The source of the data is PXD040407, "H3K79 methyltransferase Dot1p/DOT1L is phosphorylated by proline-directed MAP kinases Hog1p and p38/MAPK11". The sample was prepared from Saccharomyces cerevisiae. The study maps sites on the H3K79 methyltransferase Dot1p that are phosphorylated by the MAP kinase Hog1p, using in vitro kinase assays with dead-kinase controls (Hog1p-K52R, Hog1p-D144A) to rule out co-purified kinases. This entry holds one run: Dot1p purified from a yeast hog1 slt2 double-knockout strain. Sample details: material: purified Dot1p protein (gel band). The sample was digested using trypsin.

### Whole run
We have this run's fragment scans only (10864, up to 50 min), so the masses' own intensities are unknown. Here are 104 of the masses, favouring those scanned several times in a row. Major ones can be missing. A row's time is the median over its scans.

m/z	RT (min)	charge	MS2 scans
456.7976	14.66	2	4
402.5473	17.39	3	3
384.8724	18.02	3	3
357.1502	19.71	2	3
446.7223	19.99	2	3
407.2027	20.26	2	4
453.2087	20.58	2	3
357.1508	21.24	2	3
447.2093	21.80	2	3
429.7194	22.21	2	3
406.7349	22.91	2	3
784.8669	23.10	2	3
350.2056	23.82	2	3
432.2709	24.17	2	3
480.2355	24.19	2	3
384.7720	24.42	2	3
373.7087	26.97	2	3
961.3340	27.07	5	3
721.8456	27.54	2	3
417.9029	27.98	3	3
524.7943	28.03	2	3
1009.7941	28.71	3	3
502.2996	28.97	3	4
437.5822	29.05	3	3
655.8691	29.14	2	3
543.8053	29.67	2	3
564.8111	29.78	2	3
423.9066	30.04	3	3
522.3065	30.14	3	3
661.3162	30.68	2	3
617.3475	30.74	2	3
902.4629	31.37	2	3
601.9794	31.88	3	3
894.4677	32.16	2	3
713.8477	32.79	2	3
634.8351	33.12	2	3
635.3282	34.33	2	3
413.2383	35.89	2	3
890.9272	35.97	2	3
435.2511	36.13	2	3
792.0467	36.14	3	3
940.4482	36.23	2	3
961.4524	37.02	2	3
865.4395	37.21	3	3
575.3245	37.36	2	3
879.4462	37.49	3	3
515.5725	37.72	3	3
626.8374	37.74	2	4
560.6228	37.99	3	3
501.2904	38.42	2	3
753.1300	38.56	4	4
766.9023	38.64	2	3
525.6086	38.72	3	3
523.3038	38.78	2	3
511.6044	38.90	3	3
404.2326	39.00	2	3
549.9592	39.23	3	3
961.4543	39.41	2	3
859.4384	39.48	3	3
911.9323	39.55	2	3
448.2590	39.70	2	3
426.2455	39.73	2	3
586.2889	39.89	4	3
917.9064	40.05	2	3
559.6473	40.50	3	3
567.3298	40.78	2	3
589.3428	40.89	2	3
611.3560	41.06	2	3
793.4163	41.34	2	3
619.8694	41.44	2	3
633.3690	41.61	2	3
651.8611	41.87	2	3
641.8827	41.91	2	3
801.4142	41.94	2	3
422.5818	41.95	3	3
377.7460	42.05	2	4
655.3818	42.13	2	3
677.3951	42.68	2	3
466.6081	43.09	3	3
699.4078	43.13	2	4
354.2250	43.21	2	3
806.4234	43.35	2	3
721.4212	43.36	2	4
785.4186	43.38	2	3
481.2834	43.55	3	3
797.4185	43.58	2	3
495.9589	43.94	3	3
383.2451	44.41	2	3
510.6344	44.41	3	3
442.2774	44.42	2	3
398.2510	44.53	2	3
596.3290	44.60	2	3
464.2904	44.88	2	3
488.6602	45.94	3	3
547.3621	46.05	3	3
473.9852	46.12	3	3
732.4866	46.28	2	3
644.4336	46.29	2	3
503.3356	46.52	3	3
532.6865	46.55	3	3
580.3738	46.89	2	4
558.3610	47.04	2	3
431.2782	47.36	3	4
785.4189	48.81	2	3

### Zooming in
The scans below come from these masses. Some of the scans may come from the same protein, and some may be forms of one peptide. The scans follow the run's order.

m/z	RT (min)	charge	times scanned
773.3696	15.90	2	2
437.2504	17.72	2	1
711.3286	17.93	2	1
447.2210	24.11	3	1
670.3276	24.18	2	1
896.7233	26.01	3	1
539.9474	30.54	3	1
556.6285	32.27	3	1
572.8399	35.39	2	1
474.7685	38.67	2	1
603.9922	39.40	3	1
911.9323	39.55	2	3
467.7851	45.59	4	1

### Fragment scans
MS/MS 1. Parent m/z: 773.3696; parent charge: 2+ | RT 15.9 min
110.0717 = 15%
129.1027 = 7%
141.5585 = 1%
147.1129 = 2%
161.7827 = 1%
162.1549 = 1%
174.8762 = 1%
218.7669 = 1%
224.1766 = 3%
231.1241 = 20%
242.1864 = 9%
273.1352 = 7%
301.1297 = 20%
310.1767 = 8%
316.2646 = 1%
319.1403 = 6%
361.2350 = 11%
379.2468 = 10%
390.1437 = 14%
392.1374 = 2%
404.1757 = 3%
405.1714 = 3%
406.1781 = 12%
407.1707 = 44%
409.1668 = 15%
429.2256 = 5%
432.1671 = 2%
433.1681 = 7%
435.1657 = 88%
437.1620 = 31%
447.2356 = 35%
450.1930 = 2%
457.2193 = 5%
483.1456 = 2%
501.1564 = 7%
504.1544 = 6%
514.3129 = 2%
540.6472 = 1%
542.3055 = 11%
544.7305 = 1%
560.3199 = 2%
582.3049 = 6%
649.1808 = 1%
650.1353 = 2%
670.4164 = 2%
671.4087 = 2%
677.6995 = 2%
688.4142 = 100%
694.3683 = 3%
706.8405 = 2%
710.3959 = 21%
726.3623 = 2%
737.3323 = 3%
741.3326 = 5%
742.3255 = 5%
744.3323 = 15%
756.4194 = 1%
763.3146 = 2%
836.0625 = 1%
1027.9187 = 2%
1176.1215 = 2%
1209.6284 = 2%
Plausible peptides: unknown

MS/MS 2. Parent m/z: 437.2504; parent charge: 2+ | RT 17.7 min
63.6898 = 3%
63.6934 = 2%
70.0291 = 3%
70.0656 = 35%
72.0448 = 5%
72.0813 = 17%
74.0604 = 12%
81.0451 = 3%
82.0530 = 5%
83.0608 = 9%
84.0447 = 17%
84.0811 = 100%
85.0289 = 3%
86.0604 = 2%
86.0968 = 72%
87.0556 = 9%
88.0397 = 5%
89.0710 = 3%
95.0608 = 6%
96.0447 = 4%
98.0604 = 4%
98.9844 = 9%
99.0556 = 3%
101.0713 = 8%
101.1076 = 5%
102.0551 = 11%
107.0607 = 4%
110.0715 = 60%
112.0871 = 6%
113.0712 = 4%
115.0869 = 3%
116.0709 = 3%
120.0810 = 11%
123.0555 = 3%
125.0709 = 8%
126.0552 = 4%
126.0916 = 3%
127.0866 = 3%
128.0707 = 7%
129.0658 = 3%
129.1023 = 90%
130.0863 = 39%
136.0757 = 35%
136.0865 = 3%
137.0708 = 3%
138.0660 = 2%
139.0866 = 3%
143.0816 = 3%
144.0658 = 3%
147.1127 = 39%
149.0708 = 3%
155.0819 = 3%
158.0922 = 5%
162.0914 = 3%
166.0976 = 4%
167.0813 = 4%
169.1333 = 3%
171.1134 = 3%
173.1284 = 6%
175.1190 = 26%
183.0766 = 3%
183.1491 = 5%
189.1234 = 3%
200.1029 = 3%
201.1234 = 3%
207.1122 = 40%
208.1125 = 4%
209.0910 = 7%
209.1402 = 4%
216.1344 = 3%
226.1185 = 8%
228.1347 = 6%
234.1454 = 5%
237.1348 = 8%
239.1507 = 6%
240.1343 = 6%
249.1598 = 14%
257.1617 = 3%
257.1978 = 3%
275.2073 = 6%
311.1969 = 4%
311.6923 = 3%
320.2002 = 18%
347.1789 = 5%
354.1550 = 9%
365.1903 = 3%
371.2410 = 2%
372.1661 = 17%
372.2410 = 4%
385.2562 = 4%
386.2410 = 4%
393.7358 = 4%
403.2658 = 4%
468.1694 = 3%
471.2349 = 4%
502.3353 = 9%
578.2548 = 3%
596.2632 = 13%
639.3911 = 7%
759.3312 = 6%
Plausible peptides:
  SFHVQKK | 99%
Fragment ions: 72.08 -> immonium V, 84.04 -> immonium Q-NH3, 84.08 -> immonium K-NH3, 101.07 -> immonium Q, 101.11 -> immonium K, 110.07 -> immonium H, 120.08 -> immonium F, 129.10 -> y1-H2O, 130.09 -> y1-NH3, 147.11 -> y1, 207.11 -> a2, 257.20 -> y2-H2O, 275.21 -> y2, 320.20 -> y5++, 354.16 -> b3-H2O, 365.19 -> int HVQ, 372.17 -> b3, 385.26 -> y3-H2O, 386.24 -> y3-NH3, 393.74 -> y6++, 403.27 -> y3, 471.23 -> b4, 502.34 -> y4, 639.39 -> y5

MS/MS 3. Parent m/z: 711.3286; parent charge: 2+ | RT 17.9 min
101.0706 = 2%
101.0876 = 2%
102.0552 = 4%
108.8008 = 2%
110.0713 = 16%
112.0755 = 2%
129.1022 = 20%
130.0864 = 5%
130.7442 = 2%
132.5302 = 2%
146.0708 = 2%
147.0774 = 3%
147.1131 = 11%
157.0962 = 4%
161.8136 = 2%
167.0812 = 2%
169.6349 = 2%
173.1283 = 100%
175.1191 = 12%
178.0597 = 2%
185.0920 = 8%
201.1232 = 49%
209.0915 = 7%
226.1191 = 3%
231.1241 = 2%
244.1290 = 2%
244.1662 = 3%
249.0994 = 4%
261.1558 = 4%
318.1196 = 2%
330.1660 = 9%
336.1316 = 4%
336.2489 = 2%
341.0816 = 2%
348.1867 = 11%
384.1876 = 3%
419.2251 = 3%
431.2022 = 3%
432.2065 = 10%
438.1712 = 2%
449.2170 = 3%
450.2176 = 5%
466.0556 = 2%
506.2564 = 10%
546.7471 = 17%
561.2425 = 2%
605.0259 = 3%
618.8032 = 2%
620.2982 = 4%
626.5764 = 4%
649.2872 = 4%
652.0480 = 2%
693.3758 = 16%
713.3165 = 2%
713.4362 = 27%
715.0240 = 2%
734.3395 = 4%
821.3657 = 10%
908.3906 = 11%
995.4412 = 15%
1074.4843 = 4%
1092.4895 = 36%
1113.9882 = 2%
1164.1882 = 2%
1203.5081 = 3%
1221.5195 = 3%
Plausible peptides:
  TVEPSSSNNSASNK | 99%
Fragment ions: 102.06 -> immonium E, 129.10 -> y1-H2O, 130.09 -> y1-NH3, 147.11 -> y1, 157.10 -> int PS-CO, 167.08 -> int PS-H2O, 173.13 -> a2, 185.09 -> int PS, 201.12 -> b2, 244.13 -> y2-NH3, 261.16 -> y2, 330.17 -> b3, 348.19 -> y3, 419.23 -> y4, 506.26 -> y5, 546.75 -> y11++, 620.30 -> y6, 734.34 -> y7, 821.37 -> y8, 995.44 -> y10, 1074.48 -> b11, 1092.49 -> y11, 1203.51 -> y12-H2O, 1221.52 -> y12

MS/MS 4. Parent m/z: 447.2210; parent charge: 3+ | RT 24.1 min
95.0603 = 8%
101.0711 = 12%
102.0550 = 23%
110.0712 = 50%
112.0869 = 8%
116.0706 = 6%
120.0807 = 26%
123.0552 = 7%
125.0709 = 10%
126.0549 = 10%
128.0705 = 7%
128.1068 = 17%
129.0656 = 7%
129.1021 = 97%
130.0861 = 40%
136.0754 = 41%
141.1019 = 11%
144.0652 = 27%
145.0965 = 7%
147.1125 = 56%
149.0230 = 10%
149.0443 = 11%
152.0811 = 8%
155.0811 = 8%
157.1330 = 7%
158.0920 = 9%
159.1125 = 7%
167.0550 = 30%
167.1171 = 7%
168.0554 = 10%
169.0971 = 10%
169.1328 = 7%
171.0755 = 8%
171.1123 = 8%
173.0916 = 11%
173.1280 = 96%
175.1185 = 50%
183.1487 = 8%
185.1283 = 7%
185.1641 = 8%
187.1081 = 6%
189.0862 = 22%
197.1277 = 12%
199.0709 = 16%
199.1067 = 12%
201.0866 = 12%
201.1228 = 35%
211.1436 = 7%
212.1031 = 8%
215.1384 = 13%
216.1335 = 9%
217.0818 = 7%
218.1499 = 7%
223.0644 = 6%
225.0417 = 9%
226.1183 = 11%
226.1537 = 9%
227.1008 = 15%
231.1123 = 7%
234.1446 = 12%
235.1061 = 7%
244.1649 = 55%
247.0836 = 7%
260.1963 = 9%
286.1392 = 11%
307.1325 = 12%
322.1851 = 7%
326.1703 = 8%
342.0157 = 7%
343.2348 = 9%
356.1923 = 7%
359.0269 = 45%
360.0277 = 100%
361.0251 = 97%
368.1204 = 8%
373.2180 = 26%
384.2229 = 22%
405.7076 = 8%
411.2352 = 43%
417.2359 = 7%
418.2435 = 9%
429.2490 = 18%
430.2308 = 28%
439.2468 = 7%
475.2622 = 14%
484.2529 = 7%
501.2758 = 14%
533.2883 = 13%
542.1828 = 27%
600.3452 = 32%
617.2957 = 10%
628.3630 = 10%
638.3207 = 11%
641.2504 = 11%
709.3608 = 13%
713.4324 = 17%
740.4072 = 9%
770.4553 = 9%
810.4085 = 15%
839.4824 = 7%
Plausible peptides:
  DTAEITAYGKDR | 90%
Fragment ions: 102.06 -> immonium E, 112.09 -> immonium R-NH3, 136.08 -> immonium Y, 158.09 -> y1-NH3, 175.12 -> y1, 189.09 -> a2, 199.07 -> b2-H2O, 217.08 -> b2, 405.71 -> y7++, 418.24 -> y3, 475.26 -> y4, 638.32 -> y5, 709.36 -> y6, 810.41 -> y7

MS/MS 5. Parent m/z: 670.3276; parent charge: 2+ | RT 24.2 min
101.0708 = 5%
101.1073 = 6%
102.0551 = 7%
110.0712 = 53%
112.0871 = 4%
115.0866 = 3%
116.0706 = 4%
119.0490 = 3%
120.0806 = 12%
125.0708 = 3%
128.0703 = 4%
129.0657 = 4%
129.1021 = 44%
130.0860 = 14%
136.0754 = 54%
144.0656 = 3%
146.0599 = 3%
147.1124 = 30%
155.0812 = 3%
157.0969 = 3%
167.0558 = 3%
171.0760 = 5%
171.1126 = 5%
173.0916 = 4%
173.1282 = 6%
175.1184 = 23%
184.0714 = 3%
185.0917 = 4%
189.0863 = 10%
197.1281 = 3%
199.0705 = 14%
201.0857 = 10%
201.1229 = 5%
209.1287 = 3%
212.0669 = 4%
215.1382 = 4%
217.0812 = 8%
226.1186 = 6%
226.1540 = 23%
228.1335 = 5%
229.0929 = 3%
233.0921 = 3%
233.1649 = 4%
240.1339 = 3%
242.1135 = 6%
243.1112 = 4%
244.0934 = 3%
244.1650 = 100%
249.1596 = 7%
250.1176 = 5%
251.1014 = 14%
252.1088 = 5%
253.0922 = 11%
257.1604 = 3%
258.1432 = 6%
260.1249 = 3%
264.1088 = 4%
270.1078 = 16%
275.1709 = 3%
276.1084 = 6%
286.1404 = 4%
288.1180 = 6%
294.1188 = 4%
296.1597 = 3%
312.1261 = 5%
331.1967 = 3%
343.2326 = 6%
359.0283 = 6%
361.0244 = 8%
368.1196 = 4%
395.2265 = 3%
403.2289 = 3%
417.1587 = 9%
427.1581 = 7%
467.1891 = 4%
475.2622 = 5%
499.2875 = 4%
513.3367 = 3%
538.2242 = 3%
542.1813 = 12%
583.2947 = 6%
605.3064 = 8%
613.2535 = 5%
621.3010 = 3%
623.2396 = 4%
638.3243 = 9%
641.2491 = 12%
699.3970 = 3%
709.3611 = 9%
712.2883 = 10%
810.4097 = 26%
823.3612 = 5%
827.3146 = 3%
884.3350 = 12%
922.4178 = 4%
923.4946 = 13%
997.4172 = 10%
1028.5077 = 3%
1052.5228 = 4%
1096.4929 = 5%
Same neutral mass as scan 4, at another charge and at about the same time. The peaks in common include scan 4's b2, y1, y4, y5, y6 and y7.
Plausible peptides:
  DTAEITAYGKDR | 99%
Fragment ions: 101.11 -> immonium K, 102.06 -> immonium E, 112.09 -> immonium R-NH3, 136.08 -> immonium Y, 175.12 -> y1, 189.09 -> a2, 199.07 -> b2-H2O, 217.08 -> b2, 260.12 -> a3, 270.11 -> b3-H2O, 288.12 -> b3, 417.16 -> b4, 475.26 -> y4, 621.30 -> y5-NH3, 638.32 -> y5, 709.36 -> y6, 810.41 -> y7, 922.42 -> b9, 923.49 -> y8

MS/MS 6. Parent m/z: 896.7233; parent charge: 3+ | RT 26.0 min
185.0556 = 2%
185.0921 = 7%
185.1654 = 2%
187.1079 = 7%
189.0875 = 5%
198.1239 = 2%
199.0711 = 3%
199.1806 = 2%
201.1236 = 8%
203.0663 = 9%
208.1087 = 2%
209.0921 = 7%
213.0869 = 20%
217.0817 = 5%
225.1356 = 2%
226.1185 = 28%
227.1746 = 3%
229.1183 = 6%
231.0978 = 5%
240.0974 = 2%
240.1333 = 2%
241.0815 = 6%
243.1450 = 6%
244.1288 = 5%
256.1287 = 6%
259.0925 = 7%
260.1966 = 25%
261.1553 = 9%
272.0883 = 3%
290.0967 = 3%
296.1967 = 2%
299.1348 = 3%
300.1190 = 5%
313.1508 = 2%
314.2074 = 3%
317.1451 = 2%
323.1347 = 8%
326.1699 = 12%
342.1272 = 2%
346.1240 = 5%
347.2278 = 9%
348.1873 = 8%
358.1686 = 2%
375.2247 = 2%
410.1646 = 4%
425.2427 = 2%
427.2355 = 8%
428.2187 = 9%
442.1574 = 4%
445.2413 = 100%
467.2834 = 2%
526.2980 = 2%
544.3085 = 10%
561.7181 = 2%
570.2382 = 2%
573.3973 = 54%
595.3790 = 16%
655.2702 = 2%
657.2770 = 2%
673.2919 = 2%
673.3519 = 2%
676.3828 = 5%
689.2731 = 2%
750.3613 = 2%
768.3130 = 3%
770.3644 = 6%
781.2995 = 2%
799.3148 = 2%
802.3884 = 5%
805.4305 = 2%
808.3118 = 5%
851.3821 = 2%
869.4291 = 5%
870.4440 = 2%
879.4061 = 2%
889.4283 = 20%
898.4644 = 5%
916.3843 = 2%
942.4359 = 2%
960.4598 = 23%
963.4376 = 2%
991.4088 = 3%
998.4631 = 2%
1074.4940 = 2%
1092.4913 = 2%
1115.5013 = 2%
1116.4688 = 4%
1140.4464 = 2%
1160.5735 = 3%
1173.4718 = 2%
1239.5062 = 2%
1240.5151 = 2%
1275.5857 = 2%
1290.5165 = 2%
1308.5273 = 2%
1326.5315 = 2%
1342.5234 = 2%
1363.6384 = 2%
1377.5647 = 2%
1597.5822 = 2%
Plausible peptides: none found

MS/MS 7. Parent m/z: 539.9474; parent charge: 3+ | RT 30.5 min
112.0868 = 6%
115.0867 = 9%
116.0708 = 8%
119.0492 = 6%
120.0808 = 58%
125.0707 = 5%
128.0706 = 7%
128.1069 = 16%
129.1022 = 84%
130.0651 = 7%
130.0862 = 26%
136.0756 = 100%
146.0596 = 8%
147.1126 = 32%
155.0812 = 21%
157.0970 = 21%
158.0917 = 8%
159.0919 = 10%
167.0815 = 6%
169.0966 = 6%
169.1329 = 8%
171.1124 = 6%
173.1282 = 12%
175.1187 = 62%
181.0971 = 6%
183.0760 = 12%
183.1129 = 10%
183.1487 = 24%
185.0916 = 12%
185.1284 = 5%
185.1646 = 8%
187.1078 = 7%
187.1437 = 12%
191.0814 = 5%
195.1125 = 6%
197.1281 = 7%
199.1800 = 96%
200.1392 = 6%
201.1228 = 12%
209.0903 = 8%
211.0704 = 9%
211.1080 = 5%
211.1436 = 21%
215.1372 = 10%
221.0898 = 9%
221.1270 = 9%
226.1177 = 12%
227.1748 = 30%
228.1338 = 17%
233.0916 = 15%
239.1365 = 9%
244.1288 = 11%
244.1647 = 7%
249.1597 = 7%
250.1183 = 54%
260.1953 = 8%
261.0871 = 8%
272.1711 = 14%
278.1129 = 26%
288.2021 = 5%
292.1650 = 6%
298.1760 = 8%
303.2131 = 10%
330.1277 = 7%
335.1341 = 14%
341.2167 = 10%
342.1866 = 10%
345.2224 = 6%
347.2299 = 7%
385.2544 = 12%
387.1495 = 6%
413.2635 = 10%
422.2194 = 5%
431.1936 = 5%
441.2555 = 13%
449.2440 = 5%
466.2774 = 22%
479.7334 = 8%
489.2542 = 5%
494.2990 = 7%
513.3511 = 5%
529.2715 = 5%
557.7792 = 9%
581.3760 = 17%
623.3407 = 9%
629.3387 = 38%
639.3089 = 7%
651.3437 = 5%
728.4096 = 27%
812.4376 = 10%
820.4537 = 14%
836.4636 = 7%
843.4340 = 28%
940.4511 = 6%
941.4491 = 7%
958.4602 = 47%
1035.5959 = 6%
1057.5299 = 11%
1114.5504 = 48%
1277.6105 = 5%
Plausible peptides:
  LLNYGVDDVYYKR | 99%
Fragment ions: 112.09 -> immonium R-NH3, 136.08 -> immonium Y, 158.09 -> y1-NH3, 175.12 -> y1, 199.18 -> a2, 227.17 -> b2, 303.21 -> y2, 330.13 -> int VDD, 335.13 -> int NYG, 341.22 -> b3, 387.15 -> int GVDD, 422.22 -> y6++, 466.28 -> y3, 479.73 -> y7++, 529.27 -> y8++, 557.78 -> y9++, 629.34 -> y4, 639.31 -> y10++, 728.41 -> y5, 843.43 -> y6, 940.45 -> y7-H2O, 941.45 -> y7-H2O iso1, 958.46 -> y7, 1057.53 -> y8, 1114.55 -> y9, 1277.61 -> y10

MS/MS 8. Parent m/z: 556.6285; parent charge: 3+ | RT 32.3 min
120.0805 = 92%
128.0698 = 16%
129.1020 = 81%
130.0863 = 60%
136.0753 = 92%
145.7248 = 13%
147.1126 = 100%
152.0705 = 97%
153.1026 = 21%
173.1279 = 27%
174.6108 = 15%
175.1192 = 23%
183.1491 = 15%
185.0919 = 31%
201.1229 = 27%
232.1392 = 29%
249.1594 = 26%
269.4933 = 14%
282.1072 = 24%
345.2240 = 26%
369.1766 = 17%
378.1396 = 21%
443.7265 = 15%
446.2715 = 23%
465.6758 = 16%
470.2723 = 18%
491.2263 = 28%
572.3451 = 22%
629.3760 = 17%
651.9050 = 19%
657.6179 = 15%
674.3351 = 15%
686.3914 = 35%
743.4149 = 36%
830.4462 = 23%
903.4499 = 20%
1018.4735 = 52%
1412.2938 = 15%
Plausible peptides: unassigned

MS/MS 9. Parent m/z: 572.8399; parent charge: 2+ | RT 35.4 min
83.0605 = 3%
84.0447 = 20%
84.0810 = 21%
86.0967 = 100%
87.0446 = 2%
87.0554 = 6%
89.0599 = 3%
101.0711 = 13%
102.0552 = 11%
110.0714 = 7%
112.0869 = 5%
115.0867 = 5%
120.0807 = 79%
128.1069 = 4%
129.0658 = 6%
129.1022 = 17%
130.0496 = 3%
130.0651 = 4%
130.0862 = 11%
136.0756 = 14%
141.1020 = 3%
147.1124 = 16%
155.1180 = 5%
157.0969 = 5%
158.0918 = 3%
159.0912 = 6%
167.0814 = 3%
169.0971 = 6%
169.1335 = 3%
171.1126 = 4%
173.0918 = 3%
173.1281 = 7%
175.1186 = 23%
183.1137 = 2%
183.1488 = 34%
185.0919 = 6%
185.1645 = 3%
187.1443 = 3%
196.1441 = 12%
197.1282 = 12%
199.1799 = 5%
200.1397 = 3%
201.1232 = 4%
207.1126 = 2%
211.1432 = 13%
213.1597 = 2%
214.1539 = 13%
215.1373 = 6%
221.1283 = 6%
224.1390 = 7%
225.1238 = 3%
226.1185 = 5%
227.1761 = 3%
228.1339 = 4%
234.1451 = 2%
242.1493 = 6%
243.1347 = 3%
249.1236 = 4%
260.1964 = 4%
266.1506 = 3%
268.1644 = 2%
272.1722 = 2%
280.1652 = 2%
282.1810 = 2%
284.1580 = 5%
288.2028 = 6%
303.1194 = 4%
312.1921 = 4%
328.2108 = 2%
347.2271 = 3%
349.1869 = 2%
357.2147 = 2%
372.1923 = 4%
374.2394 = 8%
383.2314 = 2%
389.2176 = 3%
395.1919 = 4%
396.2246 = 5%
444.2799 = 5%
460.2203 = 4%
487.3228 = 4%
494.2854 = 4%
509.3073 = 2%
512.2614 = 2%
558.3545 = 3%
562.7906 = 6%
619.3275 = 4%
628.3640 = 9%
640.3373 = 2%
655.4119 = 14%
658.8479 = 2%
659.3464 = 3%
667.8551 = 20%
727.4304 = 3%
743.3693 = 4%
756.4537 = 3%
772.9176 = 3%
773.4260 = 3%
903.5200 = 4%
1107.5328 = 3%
Plausible peptides:
  QLFTPAINLK | 99%
Fragment ions: 84.04 -> immonium Q-NH3, 84.08 -> immonium K-NH3, 86.10 -> immonium L/I, 87.06 -> immonium N, 101.07 -> a1, 120.08 -> immonium F, 129.10 -> y1-H2O, 130.09 -> y1-NH3, 147.11 -> y1, 214.15 -> a2, 224.14 -> b2-H2O, 225.12 -> b2-NH3, 242.15 -> b2, 260.20 -> y2, 282.18 -> int PAI, 328.21 -> y6++, 357.21 -> y3-NH3, 372.19 -> b3-NH3, 374.24 -> y3, 389.22 -> b3, 396.22 -> int PAIN, 487.32 -> y4, 509.31 -> int PAINL, 558.35 -> y5, 640.34 -> b6-H2O, 655.41 -> y6, 756.45 -> y7, 903.52 -> y8

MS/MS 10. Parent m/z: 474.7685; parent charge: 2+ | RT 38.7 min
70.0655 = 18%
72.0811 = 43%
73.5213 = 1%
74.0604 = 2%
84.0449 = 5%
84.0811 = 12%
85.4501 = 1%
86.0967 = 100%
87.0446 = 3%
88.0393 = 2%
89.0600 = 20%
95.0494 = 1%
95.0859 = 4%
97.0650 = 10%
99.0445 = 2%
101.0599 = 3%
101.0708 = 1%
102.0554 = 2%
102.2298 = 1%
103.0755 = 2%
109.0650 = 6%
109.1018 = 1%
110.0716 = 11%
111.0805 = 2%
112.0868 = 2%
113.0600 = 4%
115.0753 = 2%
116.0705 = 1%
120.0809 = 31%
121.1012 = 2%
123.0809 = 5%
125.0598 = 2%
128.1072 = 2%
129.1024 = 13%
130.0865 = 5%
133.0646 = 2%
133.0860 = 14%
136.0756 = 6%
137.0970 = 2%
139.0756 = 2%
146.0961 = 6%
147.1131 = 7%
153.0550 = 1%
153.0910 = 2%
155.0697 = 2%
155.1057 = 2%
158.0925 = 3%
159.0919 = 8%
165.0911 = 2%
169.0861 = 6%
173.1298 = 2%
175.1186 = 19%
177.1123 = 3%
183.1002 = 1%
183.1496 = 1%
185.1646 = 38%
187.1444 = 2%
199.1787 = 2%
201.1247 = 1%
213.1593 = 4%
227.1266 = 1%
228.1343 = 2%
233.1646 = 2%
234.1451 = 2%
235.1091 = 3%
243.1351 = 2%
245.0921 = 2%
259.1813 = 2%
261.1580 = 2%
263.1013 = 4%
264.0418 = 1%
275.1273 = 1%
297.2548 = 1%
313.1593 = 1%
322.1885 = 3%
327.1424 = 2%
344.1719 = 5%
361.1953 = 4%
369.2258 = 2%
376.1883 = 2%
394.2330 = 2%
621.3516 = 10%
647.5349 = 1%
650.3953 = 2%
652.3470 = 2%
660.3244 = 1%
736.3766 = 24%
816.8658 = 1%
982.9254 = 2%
Plausible peptides:
  VIDFLWR | 70%
Fragment ions: 72.08 -> immonium V, 86.10 -> immonium L/I, 88.04 -> immonium D, 112.09 -> immonium R-NH3, 120.08 -> immonium F, 158.09 -> y1-NH3, 159.09 -> immonium W, 175.12 -> y1, 185.16 -> a2, 213.16 -> b2, 233.16 -> int FL-CO, 235.11 -> int DF-CO, 261.16 -> int FL, 263.10 -> int DF, 344.17 -> y2-NH3, 361.20 -> y2, 376.19 -> int IDF, 621.35 -> y4, 736.38 -> y5

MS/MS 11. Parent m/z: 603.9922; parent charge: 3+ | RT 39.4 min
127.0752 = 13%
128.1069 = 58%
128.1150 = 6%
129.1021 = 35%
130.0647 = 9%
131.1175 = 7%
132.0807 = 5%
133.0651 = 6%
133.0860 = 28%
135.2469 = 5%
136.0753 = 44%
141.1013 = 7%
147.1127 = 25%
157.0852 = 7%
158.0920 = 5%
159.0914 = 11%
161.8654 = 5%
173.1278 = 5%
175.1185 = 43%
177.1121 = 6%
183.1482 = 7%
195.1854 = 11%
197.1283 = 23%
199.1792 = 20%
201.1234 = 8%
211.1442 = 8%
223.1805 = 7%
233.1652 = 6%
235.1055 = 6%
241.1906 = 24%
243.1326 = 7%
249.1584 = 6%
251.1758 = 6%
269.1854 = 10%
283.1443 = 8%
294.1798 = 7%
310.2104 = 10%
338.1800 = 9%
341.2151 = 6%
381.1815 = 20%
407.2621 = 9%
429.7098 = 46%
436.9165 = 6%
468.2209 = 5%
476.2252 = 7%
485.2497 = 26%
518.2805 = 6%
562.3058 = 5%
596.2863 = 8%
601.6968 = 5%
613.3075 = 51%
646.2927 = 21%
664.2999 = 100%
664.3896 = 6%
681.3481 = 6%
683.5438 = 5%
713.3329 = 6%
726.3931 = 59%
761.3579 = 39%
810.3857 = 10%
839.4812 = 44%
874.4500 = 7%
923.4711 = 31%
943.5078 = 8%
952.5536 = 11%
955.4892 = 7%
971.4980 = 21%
Plausible peptides:
  STGRFDPPILLQFYR | 99%
Fragment ions: 136.08 -> immonium Y, 158.09 -> y1-NH3, 175.12 -> y1, 183.15 -> int PI-CO, 211.14 -> int PI, 243.13 -> y3++, 338.18 -> y2, 381.18 -> b7++, 429.71 -> b8++, 468.22 -> y3-NH3, 476.23 -> int GRFD, 485.25 -> y3, 596.29 -> y4-NH3, 613.31 -> y4, 646.29 -> b6-H2O, 664.30 -> b6, 726.39 -> y5, 761.36 -> b7, 839.48 -> y6, 952.55 -> y7, 971.50 -> b9

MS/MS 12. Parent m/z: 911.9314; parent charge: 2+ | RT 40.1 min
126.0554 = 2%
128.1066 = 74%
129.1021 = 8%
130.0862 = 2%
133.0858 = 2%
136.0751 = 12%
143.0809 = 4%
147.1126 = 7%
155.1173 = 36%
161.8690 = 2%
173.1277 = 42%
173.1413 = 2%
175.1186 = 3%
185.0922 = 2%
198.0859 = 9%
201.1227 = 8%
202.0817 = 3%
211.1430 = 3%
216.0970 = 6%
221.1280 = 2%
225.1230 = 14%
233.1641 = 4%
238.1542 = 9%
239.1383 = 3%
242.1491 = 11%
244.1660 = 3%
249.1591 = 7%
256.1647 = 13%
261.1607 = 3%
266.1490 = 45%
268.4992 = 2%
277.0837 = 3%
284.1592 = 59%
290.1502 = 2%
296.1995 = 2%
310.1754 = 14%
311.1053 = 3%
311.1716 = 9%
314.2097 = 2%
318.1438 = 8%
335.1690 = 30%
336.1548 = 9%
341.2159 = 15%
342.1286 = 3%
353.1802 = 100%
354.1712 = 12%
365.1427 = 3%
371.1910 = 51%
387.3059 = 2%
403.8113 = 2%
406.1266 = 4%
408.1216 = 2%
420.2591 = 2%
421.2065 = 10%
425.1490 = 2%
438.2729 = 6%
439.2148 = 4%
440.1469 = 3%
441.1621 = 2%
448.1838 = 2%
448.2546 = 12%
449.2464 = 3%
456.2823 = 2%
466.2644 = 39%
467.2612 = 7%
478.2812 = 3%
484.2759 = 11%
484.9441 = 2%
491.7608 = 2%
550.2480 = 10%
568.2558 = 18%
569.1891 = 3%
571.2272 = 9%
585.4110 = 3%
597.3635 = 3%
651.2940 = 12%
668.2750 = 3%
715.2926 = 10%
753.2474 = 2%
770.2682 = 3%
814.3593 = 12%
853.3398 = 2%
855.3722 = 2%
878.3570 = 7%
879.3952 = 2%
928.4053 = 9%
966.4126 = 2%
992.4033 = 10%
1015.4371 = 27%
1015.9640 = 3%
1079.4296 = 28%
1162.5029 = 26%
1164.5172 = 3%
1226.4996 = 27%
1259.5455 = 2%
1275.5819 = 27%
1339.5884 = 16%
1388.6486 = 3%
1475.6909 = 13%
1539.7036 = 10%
Plausible peptides: unknown

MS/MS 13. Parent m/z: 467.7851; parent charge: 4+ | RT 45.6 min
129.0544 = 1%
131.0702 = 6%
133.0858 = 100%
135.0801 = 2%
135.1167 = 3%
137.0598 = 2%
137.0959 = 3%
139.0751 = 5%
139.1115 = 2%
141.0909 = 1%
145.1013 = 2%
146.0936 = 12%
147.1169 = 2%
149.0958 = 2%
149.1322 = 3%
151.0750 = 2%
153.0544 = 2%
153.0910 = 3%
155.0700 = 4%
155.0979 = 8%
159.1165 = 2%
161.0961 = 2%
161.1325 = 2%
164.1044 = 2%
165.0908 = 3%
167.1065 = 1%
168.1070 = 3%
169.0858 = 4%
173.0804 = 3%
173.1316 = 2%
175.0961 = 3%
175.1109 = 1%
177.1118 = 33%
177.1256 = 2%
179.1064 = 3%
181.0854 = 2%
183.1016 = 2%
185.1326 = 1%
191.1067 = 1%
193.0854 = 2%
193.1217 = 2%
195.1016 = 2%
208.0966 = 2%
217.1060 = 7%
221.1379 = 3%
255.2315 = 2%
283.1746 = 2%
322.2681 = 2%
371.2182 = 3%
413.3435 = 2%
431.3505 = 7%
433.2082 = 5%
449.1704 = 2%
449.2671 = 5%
Plausible peptides: none found

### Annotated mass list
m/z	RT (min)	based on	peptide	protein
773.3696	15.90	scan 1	unknown	-
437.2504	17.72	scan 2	SFHVQKK	RPL37A (or a close relative)
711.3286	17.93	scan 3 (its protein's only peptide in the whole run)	TVEPSSSNNSASNK	SET3 (rests on one peptide)
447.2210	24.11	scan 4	DTAEITAYGKDR	ZPS1
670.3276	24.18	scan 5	DTAEITAYGKDR	ZPS1
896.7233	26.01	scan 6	unknown	-
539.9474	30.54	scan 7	LLNYGVDDVYYKR	ZPS1
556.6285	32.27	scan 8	unknown	-
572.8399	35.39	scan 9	QLFTPAINLK	SPO71
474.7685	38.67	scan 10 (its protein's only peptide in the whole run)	VIDFLWR (uncertain)	MTC5, if the peptide is right (rests on one peptide)
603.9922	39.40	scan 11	STGRFDPPILLQFYR	SPO71
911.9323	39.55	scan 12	unknown	-
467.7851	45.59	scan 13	unknown	-

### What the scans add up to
- Scans 4, 5 and 7: 2 peptides of Protein ZPS1 (ZPS1, Q12512). These scans cover residues 70-94 of its 249 residues.
- Scans 9 and 11: 2 peptides of Prospore membrane adapter protein SPO71 (SPO71, Q03868). These scans cover residues 502-516 and 614-623 of its 1245 residues.